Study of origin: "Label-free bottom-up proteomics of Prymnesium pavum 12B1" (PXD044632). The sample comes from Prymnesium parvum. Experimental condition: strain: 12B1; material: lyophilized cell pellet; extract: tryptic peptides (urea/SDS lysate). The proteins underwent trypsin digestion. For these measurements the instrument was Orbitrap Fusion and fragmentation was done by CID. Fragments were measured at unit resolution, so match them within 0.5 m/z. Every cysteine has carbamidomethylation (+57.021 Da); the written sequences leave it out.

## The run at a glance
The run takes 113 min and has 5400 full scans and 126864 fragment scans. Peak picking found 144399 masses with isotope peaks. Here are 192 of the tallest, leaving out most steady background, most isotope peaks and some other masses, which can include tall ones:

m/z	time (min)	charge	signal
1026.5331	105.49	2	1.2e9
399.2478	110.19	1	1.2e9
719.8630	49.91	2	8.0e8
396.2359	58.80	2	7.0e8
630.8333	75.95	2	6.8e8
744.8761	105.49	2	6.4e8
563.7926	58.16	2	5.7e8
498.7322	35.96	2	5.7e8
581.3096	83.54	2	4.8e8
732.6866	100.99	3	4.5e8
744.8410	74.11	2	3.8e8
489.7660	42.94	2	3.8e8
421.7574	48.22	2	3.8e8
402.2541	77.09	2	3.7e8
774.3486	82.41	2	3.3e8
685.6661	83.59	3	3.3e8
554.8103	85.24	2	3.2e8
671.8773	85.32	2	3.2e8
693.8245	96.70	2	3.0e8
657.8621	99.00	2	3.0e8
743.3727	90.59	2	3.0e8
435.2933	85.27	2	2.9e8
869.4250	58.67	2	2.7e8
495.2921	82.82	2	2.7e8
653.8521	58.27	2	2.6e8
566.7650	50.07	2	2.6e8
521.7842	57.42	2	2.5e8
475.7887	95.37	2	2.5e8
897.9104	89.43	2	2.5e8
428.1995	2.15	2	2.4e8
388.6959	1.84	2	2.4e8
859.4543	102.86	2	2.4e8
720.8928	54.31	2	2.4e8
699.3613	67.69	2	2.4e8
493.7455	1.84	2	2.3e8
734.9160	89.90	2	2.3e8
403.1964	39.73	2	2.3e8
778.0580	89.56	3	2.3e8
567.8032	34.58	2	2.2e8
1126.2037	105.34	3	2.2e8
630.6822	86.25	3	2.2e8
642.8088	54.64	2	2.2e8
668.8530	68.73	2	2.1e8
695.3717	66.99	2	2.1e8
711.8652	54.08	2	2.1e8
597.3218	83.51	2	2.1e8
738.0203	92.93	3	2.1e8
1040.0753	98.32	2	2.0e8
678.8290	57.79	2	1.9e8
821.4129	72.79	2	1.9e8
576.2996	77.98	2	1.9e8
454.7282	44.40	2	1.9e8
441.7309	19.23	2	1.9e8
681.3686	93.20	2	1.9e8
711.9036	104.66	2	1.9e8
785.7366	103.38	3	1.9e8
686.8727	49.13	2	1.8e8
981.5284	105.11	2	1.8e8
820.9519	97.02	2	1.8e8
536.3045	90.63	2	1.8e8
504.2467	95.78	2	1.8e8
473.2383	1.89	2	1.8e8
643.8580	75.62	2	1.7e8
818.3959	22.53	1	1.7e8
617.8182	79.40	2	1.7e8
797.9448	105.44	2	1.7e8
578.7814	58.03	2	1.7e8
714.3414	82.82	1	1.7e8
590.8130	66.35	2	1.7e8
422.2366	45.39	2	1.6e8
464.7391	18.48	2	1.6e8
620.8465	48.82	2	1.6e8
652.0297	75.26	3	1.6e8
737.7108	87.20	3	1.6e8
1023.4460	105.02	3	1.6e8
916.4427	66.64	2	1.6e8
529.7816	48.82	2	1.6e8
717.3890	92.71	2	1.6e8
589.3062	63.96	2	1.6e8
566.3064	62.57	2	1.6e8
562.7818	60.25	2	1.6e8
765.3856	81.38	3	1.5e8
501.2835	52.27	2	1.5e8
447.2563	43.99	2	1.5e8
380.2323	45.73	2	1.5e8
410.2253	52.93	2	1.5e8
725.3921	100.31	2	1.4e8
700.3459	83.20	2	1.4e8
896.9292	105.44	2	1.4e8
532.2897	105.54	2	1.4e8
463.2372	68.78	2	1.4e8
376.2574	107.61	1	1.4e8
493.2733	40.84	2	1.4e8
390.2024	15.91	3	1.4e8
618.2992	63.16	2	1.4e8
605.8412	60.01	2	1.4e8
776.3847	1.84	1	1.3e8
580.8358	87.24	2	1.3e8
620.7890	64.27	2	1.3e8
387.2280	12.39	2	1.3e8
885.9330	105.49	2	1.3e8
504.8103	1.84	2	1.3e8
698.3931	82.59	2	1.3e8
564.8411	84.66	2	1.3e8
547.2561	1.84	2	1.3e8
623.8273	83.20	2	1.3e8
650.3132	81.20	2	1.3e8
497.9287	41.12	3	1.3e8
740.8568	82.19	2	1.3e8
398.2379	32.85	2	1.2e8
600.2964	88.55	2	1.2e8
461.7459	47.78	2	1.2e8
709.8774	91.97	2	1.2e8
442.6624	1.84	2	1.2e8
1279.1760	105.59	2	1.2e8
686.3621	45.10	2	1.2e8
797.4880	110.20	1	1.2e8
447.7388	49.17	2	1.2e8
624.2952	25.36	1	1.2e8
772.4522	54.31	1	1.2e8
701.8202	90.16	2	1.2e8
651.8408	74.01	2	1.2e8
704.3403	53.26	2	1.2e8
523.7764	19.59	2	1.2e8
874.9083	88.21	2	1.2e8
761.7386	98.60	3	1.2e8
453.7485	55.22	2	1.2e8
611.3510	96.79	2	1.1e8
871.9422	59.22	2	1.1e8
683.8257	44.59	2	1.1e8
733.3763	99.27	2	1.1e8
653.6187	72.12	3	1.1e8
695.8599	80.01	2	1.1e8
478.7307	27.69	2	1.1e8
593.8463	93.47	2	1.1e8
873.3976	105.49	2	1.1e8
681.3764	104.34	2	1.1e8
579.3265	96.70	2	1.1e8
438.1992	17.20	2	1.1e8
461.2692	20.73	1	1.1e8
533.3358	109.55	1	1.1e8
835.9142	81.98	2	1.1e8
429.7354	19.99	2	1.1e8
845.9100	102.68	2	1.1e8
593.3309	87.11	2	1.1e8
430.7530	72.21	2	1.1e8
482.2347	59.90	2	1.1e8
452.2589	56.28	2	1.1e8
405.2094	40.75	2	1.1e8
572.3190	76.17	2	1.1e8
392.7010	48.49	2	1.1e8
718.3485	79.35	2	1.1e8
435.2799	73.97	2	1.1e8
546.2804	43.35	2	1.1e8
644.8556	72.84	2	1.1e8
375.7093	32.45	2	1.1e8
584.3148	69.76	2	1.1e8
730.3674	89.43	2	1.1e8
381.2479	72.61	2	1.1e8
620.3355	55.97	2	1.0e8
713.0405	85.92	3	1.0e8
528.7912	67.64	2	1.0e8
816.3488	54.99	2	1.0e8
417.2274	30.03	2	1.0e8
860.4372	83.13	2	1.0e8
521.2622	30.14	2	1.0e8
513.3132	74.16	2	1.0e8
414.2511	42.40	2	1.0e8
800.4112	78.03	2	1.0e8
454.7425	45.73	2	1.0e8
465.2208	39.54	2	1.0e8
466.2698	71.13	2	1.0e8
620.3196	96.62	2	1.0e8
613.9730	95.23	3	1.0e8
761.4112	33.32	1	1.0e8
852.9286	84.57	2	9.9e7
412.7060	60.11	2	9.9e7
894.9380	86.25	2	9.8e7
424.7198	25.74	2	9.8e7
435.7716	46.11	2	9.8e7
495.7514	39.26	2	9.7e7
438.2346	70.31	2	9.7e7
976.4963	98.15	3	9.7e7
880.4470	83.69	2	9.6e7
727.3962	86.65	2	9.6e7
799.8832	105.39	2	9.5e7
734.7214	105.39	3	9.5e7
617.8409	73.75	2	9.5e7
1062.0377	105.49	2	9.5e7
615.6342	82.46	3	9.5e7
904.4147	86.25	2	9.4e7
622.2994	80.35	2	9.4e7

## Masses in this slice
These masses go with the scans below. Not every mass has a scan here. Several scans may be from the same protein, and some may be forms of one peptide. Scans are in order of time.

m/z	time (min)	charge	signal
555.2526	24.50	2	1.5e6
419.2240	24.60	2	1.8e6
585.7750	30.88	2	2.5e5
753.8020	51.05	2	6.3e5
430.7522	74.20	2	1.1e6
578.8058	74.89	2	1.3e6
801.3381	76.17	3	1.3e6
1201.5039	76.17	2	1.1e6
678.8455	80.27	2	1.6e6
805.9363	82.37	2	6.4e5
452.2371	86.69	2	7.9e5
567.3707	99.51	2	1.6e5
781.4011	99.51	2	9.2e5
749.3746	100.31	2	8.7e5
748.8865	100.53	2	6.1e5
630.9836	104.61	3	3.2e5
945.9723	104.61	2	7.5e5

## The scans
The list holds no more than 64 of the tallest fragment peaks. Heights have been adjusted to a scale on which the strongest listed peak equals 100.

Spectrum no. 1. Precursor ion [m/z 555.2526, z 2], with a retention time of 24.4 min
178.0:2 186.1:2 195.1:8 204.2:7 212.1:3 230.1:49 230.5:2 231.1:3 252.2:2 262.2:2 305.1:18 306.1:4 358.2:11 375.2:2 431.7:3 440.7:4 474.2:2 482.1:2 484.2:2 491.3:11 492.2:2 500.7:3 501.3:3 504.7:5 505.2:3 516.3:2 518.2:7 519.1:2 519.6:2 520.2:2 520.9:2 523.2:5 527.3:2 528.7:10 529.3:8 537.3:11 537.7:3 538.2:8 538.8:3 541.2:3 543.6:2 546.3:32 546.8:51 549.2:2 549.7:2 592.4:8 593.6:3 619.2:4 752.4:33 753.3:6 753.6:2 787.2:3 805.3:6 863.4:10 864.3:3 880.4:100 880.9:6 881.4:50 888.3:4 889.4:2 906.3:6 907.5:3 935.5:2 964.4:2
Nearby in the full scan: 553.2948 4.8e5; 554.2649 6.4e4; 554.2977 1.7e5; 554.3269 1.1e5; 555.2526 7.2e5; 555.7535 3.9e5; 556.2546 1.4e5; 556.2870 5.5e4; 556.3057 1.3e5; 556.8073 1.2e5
Peak labels: 204.2 [y2 +GK], 305.1 [y3 +T], 491.3 [y4 +W], 592.4 [y5 +T], 752.4 [y6 +C], 880.4 [y7 +Q], 440.7 [y7^2], 504.7 [y8^2 +Q], 230.1 [b2 +TQ], 358.2 [b3 +Q], 518.2 [b4 +C], 619.2 [b5 +T], 805.3 [b6 +W], 906.3 [b7 +T], 186.1 [y2-18], 863.4 [y7-17], 212.1 [b2-18], 888.3 [b7-18], 935.5 [a8], 546.3 [parent-18^2], 492.2 [y4 13C], 519.1 [b4 13C], 753.3 [y6 13C], 864.3 [y7-17 13C], 907.5 [b7 13C]
Candidate sequences:
1) TQQCTWTGK 99%
Source protein: Peptidase C1A papain C-terminal domain-containing protein (AB1Y20_001175, A0AB34KCT8)

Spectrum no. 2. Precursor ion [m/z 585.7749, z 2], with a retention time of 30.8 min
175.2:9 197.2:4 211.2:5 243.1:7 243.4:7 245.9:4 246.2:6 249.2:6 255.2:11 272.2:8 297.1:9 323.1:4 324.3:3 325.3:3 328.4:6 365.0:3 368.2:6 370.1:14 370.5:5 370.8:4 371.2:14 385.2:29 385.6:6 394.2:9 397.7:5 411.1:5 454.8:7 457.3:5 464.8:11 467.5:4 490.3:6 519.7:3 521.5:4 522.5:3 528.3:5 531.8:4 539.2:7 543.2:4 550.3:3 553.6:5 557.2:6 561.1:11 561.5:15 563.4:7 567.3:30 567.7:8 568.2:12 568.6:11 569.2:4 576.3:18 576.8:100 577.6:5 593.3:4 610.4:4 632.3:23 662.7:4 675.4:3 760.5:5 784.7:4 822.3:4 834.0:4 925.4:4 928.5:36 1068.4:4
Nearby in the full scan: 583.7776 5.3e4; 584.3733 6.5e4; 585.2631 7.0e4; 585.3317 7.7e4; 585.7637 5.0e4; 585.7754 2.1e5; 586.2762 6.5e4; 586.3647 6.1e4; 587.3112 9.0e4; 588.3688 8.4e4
Peak labels: 175.2 [y1 +R], 246.2 [y2 +A], 490.3 [y4 +ED], 561.1 [y5 +A], 632.3 [y6 +A], 760.5 [y7 +Q], 928.5 [y9 +PA], 464.8 [y9^2], 243.1 [b2 +QN], 539.2 [b5 +PAQ], 610.4 [b6 +A], 925.4 [b9 +AED], 543.2 [y5-18], 323.1 [b3-17], 394.2 [b4-17], 593.3 [b6-17], 576.8 [parent-18^2]
Candidate sequences:
1) QNPAQAAEDAR 99%
Source protein: Non-specific serine/threonine protein kinase (AB1Y20_000775, A0AB34K5W0)

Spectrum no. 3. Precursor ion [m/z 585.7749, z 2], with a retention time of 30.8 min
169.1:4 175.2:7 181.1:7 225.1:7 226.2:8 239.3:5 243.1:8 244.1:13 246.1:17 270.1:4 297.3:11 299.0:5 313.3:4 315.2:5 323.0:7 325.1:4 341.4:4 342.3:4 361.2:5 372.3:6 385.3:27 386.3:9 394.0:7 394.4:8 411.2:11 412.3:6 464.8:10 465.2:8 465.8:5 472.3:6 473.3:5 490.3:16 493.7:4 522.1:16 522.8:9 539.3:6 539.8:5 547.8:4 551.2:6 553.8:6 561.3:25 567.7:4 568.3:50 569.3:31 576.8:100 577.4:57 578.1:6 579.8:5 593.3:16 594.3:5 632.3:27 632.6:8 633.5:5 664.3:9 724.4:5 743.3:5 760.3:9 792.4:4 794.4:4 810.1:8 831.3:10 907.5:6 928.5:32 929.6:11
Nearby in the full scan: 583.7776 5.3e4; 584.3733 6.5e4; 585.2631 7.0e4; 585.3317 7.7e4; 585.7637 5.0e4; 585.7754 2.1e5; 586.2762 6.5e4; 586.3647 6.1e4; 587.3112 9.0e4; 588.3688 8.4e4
Same precursor as scan 2 and at about the same time. Shared peaks include that scan's y1, y2, y4, y5, y6, y7, y9 and y9^2.
Peak labels: 175.2 [y1 +R], 246.1 [y2 +A], 361.2 [y3 +D], 490.3 [y4 +E], 561.3 [y5 +A], 632.3 [y6 +A], 760.3 [y7 +Q], 831.3 [y8 +A], 928.5 [y9 +P], 464.8 [y9^2], 243.1 [b2 +QN], 411.2 [b4 +PA], 539.3 [b5 +Q], 472.3 [y4-18], 743.3 [y7-17], 225.1 [b2-18], 226.2 [b2-17], 323.0 [b3-17], 593.3 [b6-17], 664.3 [b7-17], 792.4 [b8-18], 907.5 [b9-18], 576.8 [parent-18^2], 594.3 [b6-17 13C], 929.6 [y9 13C]
Candidate sequences:
1) QNPAQAAEDAR 99%
Source protein: Non-specific serine/threonine protein kinase (AB1Y20_000775, A0AB34K5W0)

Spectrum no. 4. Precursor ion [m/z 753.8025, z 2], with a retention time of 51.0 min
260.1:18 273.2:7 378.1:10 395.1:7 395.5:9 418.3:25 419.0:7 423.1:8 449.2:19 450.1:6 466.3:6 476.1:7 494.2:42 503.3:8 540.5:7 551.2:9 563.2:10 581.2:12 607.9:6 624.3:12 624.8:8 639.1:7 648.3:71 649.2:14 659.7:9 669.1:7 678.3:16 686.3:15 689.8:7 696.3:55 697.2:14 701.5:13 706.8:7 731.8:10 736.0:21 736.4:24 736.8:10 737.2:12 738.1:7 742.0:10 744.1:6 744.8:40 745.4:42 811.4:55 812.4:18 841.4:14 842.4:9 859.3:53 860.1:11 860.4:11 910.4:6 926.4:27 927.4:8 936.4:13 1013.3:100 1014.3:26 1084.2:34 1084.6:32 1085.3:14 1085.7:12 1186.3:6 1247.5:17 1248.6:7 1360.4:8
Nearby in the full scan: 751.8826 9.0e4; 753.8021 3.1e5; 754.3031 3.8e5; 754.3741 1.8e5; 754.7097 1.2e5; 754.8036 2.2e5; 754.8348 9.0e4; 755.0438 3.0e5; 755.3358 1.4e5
Peak labels: 551.2 [y5], 648.3 [y6 +P], 811.4 [y7 +Y], 926.4 [y8 +D], 1013.3 [y9 +S], 1084.2 [y10 +A], 1247.5 [y11 +Y], 624.3 [y11^2], 659.7 [y12^2 +A], 260.1 [b3 +GMA], 423.1 [b4 +Y], 494.2 [b5 +A], 581.2 [b6 +S], 696.3 [b7 +D], 859.3 [b8 +Y], 1186.3 [b11 +PDD], 1360.4 [b13 +SS], 476.1 [b5-18], 563.2 [b6-18], 678.3 [b7-18], 841.4 [b8-18], 395.1 [a4], 466.3 [a5], 744.8 [parent-18^2], 649.2 [y6 13C], 697.2 [b7 13C], 812.4 [y7 13C], 842.4 [b8-18 13C], 860.1 [b8 13C], 927.4 [y8 13C], 1014.3 [y9 13C], 1248.6 [y11 13C]
Candidate sequences:
1) GMAYASDYPDDSSK 99%
Source protein: Peptidase C1A papain C-terminal domain-containing protein (AB1Y20_001175, A0AB34KCT8)

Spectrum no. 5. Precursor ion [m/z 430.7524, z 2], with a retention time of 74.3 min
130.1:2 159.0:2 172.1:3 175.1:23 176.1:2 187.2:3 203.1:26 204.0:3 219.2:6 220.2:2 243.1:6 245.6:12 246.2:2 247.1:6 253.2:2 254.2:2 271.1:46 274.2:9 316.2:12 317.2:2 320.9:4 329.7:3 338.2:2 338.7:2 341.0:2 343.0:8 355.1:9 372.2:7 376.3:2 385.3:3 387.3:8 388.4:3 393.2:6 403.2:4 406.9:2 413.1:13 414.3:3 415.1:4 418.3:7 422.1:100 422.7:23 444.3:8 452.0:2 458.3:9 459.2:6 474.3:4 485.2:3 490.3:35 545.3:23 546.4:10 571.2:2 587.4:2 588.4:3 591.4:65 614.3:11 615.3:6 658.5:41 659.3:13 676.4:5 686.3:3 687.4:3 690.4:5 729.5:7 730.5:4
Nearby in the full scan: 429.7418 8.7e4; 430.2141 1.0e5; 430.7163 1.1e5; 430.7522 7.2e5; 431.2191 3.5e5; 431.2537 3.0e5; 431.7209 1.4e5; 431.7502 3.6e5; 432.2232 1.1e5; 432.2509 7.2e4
Peak labels: 274.2 [y2 +VR], 387.3 [y3 +L], 458.3 [y4 +A], 545.3 [y5 +S], 658.5 [y6 +L], 329.7 [y6^2], 729.5 [y7 +A], 203.1 [b2 +MA], 316.2 [b3 +L], 403.2 [b4 +S], 474.3 [b5 +A], 587.4 [b6 +L], 686.3 [b7 +V], 385.3 [b4-18], 175.1 [y1 or a2], 422.1 [parent-18^2], 422.7 [parent-17^2], 546.4 [y5 13C], 659.3 [y6 13C], 730.5 [y7 13C]
Candidate sequences:
1) MALSALVR 99%
Source protein: Non-specific serine/threonine protein kinase (AB1Y20_000775, A0AB34K5W0)

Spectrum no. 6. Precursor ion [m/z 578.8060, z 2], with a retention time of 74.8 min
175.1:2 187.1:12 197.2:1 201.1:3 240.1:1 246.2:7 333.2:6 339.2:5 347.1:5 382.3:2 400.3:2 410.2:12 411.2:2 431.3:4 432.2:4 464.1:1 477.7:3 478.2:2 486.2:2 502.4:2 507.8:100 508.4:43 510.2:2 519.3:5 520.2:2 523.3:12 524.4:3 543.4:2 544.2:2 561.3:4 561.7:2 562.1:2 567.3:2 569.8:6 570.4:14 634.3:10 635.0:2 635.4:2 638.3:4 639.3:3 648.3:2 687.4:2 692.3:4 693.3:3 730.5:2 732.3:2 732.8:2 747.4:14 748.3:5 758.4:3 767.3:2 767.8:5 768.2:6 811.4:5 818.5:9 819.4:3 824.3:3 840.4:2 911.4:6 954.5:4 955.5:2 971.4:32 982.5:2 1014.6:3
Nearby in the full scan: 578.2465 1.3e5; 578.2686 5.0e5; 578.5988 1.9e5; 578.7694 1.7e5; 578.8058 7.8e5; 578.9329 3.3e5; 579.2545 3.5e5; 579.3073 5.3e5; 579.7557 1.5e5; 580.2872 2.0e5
Peak labels: 175.1 [y1 +R], 246.2 [y2 +A], 333.2 [y3 +S], 519.3 [y4 +W], 634.3 [y5 +D], 747.4 [y6 +I], 818.5 [y7 +A], 1014.6 [y9 +PV], 507.8 [y9^2], 543.4 [y10^2 +A], 240.1 [b3 +AAP], 339.2 [b4 +V], 410.2 [b5 +A], 523.3 [b6 +I], 638.3 [b7 +D], 824.3 [b8 +W], 911.4 [b9 +S], 982.5 [b10 +A], 954.5 [a10], 569.8 [parent-18^2], 411.2 [b5 13C], 520.2 [y4 13C], 524.4 [b6 13C], 748.3 [y6 13C], 819.4 [y7 13C]
Candidate sequences:
1) AAPVAIDWSAR 99%
Source protein: Peptidase C1A papain C-terminal domain-containing protein (AB1Y20_001175, A0AB34KCT8)

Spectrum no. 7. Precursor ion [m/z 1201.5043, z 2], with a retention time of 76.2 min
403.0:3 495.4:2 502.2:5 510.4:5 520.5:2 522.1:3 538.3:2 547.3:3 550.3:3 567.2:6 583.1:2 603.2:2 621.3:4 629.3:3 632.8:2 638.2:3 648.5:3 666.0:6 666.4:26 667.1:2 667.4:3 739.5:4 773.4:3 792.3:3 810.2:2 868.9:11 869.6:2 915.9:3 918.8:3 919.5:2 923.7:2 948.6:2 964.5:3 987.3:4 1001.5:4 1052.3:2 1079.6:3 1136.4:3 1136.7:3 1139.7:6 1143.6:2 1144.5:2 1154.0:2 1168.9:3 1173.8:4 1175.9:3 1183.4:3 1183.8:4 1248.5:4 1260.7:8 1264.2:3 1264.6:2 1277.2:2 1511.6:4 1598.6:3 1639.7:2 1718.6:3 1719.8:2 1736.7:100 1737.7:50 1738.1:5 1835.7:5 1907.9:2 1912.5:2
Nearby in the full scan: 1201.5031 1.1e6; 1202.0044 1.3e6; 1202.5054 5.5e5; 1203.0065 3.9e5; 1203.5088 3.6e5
Peak labels: 603.2 [y5], 964.5 [y8 +CSN], 1136.4 [y10 +GD], 1264.6 [y11 +Q], 632.8 [y11^2], 1511.6 [y13 +CS], 1639.7 [y14 +Q], 1736.7 [y15 +P], 868.9 [y15^2], 1835.7 [y16 +V], 567.2 [b5], 666.4 [b6 +V], 1598.6 [b14], 1718.6 [y15-18], 550.3 [b5-17], 1248.5 [b11-18], 1719.8 [y15-18 13C], 1737.7 [y15 13C]
Candidate sequences:
1) GFQYAVPQCSQGDCSNLDEAR 99%
Source protein: Peptidase C1A papain C-terminal domain-containing protein (AB1Y20_001175, A0AB34KCT8)

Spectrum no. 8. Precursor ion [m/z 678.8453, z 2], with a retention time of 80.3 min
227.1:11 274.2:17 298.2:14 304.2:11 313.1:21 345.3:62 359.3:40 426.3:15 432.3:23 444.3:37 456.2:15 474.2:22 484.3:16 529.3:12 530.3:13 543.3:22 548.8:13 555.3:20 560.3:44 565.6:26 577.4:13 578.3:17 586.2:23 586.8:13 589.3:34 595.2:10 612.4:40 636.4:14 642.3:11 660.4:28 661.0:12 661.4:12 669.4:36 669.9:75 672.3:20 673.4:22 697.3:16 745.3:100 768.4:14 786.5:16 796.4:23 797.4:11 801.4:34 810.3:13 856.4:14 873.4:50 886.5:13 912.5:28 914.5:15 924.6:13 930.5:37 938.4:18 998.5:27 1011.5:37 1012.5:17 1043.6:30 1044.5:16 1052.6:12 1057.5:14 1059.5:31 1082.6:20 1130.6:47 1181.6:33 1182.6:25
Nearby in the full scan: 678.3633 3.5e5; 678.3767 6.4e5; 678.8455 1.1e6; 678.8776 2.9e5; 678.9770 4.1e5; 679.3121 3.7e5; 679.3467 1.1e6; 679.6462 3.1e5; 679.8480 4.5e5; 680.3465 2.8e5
Peak labels: 359.3 [y3 +PSR], 474.2 [y4 +D], 589.3 [y5 +D], 745.3 [y7 +GV], 873.4 [y8 +Q], 1059.5 [y9 +W], 530.3 [y9^2], 1130.6 [y10 +A], 227.1 [b2 +LL], 298.2 [b3 +A], 484.3 [b4 +W], 612.4 [b5 +Q], 669.4 [b6 +G], 768.4 [b7 +V], 998.5 [b9 +DD], 456.2 [y4-18], 856.4 [y8-17], 669.9 [parent-18^2]
Candidate sequences:
1) LLAWQGVDDPSR 99%
Source protein: Non-specific serine/threonine protein kinase (AB1Y20_000775, A0AB34K5W0)

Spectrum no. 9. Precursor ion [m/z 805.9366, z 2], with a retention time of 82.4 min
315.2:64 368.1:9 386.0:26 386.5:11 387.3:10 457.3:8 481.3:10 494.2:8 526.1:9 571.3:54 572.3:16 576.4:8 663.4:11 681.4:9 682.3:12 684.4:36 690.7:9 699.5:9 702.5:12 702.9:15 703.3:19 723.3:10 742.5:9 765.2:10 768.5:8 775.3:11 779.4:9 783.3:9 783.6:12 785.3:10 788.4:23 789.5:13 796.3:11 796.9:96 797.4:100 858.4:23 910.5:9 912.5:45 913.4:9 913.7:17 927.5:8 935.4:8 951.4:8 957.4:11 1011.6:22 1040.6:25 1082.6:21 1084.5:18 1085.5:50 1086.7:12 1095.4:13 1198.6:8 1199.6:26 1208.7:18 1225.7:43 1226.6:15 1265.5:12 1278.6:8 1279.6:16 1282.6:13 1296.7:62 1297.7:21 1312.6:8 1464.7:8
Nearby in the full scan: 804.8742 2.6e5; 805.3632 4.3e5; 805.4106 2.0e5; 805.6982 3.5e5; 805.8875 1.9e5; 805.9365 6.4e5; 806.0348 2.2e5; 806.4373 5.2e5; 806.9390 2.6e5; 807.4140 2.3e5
Peak labels: 315.2 [y3 +PAK], 457.3 [y5 +AA], 571.3 [y6 +N], 684.4 [y7 +L], 912.5 [y9 +EV], 1011.6 [y10 +V], 1082.6 [y11 +A], 1282.6 [y13 +EA], 699.5 [b7], 927.5 [b9 +EV], 1040.6 [b10 +L], 1225.7 [b12 +NA], 1296.7 [b13 +A], 1464.7 [b15 +PA], 681.4 [b7-18], 682.3 [b7-17], 910.5 [b9-17], 1208.7 [b12-17], 1278.6 [b13-18], 1279.6 [b13-17], 797.4 [parent-18^2], 913.4 [y9 13C], 1226.6 [b12 13C], 1297.7 [b13 13C]
Candidate sequences:
1) QTVEAAVEVLNAAPAK 99%
Source protein: Non-specific serine/threonine protein kinase (AB1Y20_000775, A0AB34K5W0)

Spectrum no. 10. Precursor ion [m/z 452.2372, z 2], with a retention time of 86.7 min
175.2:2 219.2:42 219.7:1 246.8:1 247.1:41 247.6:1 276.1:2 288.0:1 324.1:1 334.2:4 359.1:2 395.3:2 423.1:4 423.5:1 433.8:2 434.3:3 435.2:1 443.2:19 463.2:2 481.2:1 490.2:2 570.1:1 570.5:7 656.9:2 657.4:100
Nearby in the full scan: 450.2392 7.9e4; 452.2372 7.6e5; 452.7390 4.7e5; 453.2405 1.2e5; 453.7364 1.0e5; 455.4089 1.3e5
Peak labels: 276.1 [y2 +TR], 423.1 [y3 +F], 570.5 [y4 +F], 657.4 [y5 +S], 247.1 [b2 +FV], 334.2 [b3 +S], 219.2 [a2], 443.2 [parent-18^2]
Candidate sequences:
1) FVSFFTR 99%
Source protein: Non-specific serine/threonine protein kinase (AB1Y20_000775, A0AB34K5W0)

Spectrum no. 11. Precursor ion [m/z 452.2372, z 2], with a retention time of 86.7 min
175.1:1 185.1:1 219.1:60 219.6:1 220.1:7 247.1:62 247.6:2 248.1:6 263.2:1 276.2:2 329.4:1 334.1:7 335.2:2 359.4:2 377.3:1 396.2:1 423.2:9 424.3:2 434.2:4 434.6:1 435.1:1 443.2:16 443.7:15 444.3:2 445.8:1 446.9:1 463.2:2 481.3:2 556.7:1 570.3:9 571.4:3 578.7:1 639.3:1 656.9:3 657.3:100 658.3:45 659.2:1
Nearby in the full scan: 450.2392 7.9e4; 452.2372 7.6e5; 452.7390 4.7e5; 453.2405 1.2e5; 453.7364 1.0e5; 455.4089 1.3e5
Same precursor as scan 10 and at about the same time. Recurring here: scan 10's b2, b3, y2, y3, y4 and y5.
Peak labels: 276.2 [y2 +TR], 423.2 [y3 +F], 570.3 [y4 +F], 657.3 [y5 +S], 247.1 [b2 +FV], 334.1 [b3 +S], 481.3 [b4 +F], 219.1 [a2], 443.2 [parent-18^2], 424.3 [y3 13C], 571.4 [y4 13C], 658.3 [y5 13C]
Candidate sequences:
1) FVSFFTR 99%
Source protein: Non-specific serine/threonine protein kinase (AB1Y20_000775, A0AB34K5W0)

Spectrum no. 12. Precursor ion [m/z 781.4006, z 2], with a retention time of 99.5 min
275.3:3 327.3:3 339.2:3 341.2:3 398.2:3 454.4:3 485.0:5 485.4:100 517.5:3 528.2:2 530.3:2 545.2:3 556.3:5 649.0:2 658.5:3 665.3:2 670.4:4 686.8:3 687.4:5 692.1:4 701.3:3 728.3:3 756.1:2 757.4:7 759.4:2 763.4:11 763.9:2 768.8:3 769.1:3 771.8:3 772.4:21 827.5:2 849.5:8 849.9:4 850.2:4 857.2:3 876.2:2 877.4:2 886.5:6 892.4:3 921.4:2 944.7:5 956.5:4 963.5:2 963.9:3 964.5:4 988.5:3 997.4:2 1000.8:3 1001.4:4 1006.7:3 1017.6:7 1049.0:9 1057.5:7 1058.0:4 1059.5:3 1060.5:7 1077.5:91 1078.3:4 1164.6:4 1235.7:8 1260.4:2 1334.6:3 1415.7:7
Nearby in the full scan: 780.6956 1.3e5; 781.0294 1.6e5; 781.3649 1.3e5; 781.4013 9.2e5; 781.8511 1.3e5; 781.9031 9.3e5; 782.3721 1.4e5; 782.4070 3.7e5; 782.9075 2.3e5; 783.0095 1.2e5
Peak labels: 275.3 [y2 +QK], 485.4 [y4 +PL], 556.3 [y5 +A], 670.4 [y6 +N], 757.4 [y7 +S], 886.5 [y8 +E], 1017.6 [y9 +M], 1164.6 [y10 +F], 1235.7 [y11 +A], 1334.6 [y12 +V], 327.3 [b3 +NLV], 398.2 [b4 +A], 892.4 [b8], 1077.5 [b10 +NA], 1415.7 [b13 +PLQ], 528.2 [b5-17], 988.5 [b9-18], 1059.5 [b10-18], 1060.5 [b10-17], 772.4 [parent-18^2]
Candidate sequences:
1) NLVAFMESNAPLQK 99%
Source protein: Defective in cullin neddylation protein (AB1Y20_004726, A0AB34IXG1)

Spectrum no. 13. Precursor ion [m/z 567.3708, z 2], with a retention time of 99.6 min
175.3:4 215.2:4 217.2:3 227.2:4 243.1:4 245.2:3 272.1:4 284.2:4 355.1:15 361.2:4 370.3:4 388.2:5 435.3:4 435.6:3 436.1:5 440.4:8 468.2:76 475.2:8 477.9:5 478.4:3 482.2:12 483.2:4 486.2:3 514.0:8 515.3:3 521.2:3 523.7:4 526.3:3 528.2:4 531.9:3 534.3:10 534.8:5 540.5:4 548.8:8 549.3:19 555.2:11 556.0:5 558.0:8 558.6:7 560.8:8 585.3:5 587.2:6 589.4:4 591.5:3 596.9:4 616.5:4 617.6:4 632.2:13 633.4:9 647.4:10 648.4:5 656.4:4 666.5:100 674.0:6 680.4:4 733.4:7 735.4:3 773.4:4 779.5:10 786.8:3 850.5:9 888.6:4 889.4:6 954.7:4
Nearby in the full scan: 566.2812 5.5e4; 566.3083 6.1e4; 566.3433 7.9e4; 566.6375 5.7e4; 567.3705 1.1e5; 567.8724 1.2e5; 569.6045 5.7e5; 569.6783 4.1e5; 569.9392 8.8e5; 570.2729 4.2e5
Peak labels: 666.5 [y6], 779.5 [y7 +L], 850.5 [y8 +A], 482.2 [y9^2 +L], 284.2 [b3 +AVL], 355.1 [b4 +A], 468.2 [b5 +L]
Candidate sequences:
1) AVLALPPIALR 85%

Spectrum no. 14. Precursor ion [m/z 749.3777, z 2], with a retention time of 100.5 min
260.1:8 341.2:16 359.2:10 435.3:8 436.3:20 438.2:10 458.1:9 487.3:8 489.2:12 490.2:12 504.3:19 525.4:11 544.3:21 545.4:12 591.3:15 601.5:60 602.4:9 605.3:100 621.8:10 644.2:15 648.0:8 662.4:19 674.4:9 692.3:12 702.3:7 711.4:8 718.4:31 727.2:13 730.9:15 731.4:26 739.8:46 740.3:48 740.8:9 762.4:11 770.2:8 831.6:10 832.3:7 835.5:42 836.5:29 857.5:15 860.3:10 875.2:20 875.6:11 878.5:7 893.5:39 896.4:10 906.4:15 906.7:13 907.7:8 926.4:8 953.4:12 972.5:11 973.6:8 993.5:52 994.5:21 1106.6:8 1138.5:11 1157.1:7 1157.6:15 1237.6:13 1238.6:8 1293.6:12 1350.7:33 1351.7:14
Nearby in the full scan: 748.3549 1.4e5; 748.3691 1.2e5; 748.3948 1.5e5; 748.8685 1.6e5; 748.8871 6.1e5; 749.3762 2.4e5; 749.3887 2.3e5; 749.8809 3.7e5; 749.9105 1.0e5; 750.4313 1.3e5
Peak labels: 260.1 [y2 +LK], 359.2 [y3 +V], 487.3 [y4 +Q], 544.3 [y5 +G], 601.5 [y6 +G], 835.5 [y8 +SF], 993.5 [y10 +SA], 1106.6 [y11 +L], 504.3 [b5], 591.3 [b6 +S], 662.4 [b7 +A], 896.4 [b9 +SF], 953.4 [b10 +G], 1138.5 [b12 +GQ], 1237.6 [b13 +V], 1350.7 [b14 +L], 341.2 [y3-18], 878.5 [b9-18], 731.4 [y7-17 or b8-18], 740.3 [parent-18^2], 602.4 [y6 13C], 836.5 [y8 13C], 994.5 [y10 13C], 1238.6 [b13 13C], 1351.7 [b14 13C]
Candidate sequences:
1) GFDALSASFGGQVLK selected as M+1 90%
Source protein: Non-specific serine/threonine protein kinase (AB1Y20_000775, A0AB34K5W0)

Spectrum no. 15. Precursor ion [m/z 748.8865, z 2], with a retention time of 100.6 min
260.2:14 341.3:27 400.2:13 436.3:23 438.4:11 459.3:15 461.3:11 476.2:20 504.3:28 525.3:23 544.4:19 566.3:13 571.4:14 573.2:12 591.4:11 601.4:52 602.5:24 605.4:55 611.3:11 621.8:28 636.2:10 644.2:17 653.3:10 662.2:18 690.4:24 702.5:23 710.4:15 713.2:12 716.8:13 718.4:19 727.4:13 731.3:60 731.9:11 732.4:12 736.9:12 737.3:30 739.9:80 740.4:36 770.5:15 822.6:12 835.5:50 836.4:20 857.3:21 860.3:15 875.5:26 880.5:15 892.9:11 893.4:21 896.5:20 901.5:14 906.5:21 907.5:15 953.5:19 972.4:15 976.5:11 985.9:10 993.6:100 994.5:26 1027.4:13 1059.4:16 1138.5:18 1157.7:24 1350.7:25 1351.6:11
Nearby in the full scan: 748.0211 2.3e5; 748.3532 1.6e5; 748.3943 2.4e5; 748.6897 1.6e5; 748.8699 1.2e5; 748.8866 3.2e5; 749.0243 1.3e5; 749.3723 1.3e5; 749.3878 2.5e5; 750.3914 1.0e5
Peak labels: 260.2 [y2 +LK], 544.4 [y5 +GQV], 601.4 [y6 +G], 835.5 [y8 +SF], 906.5 [y9 +A], 993.6 [y10 +S], 504.3 [b5], 591.4 [b6 +S], 662.2 [b7 +A], 896.5 [b9 +SF], 953.5 [b10 +G], 1138.5 [b12 +GQ], 1350.7 [b14 +VL], 341.3 [y3-18], 976.5 [y10-17], 573.2 [b6-18], 476.2 [a5], 739.9 [parent-18^2], 602.5 [y6 13C], 836.4 [y8 13C], 907.5 [y9 13C], 994.5 [y10 13C], 1351.6 [b14 13C]
Candidate sequences:
1) GFDALSASFGGQVLK 99%
Source protein: Non-specific serine/threonine protein kinase (AB1Y20_000775, A0AB34K5W0)

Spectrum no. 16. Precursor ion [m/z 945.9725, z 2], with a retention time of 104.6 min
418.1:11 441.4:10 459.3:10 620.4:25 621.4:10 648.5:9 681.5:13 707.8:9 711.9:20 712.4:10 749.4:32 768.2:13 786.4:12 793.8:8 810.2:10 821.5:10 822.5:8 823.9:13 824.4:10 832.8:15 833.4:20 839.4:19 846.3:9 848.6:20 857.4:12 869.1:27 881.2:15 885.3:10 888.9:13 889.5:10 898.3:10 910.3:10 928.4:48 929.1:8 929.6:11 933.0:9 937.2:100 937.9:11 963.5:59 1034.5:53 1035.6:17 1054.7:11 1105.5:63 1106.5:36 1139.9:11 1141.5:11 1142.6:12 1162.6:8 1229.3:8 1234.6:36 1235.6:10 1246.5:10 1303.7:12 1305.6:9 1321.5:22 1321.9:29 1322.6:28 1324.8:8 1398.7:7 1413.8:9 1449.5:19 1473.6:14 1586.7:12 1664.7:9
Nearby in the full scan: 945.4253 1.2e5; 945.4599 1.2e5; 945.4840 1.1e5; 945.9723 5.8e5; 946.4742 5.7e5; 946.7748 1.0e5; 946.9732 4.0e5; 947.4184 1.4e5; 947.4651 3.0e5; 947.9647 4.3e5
Peak labels: 418.1 [y4], 620.4 [y6 +AM], 749.4 [y7 +E], 848.6 [y8 +V], 963.5 [y9 +D], 1034.5 [y10 +A], 1105.5 [y11 +A], 1234.6 [y12 +E], 1321.9 [y13 +S], 1449.5 [y14 +Q], 1664.7 [y17 +GGT], 832.8 [y17^2], 889.5 [y18^2 +L], 786.4 [b8], 857.4 [b9 +A], 928.4 [b10 +A], 1142.6 [b12 +DV], 1473.6 [b15 +EAM], 1586.7 [b16 +L], 1303.7 [y13-18], 839.4 [b9-18], 910.3 [b10-18], 1324.8 [b14-18], 937.2 [parent-18^2], 621.4 [y6 13C], 1035.6 [y10 13C], 1106.5 [y11 13C], 1235.6 [y12 13C]
Candidate sequences:
1) LLGGTQSEAADVEAMLASK 99%
Source protein: Non-specific serine/threonine protein kinase (AB1Y20_000775, A0AB34K5W0)

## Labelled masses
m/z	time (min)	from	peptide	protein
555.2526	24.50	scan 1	TQQCTWTGK	Peptidase C1A papain C-terminal domain-containing protein (A0AB34KCT8)
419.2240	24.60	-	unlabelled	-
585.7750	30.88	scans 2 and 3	QNPAQAAEDAR	Non-specific serine/threonine protein kinase (A0AB34K5W0)
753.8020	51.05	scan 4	GMAYASDYPDDSSK	Peptidase C1A papain C-terminal domain-containing protein (A0AB34KCT8)
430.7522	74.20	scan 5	MALSALVR	Non-specific serine/threonine protein kinase (A0AB34K5W0)
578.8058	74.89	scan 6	AAPVAIDWSAR	Peptidase C1A papain C-terminal domain-containing protein (A0AB34KCT8)
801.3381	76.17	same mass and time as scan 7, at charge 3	GFQYAVPQCSQGDCSNLDEAR	Peptidase C1A papain C-terminal domain-containing protein (A0AB34KCT8)
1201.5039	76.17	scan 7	GFQYAVPQCSQGDCSNLDEAR	Peptidase C1A papain C-terminal domain-containing protein (A0AB34KCT8)
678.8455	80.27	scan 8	LLAWQGVDDPSR	Non-specific serine/threonine protein kinase (A0AB34K5W0)
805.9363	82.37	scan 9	QTVEAAVEVLNAAPAK	Non-specific serine/threonine protein kinase (A0AB34K5W0)
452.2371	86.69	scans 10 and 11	FVSFFTR	Non-specific serine/threonine protein kinase (A0AB34K5W0)
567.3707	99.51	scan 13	AVLALPPIALR	-
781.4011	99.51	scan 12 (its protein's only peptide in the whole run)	NLVAFMESNAPLQK	Defective in cullin neddylation protein (A0AB34IXG1) (rests on one peptide)
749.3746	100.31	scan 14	GFDALSASFGGQVLK selected as M+1	Non-specific serine/threonine protein kinase (A0AB34K5W0)
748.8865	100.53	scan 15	GFDALSASFGGQVLK	Non-specific serine/threonine protein kinase (A0AB34K5W0)
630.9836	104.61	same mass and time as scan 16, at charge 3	LLGGTQSEAADVEAMLASK	Non-specific serine/threonine protein kinase (A0AB34K5W0)
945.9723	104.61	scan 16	LLGGTQSEAADVEAMLASK	Non-specific serine/threonine protein kinase (A0AB34K5W0)

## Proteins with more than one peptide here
- Scans 1, 4, 6 and 7: 4 peptides of Peptidase C1A papain C-terminal domain-containing protein (AB1Y20_001175, A0AB34KCT8). These scans cover residues 46-56, 126-139, 143-151 and 158-178 of its 288 residues.
- Scans 2, 3, 5, 8, 9, 10, 11, 14, 15 and 16: 7 peptides of Non-specific serine/threonine protein kinase (AB1Y20_000775, A0AB34K5W0). These scans cover residues 25-35, 145-151, 454-468, 979-994, 1089-1100, 1355-1362 and 1692-1710 of its 1945 residues.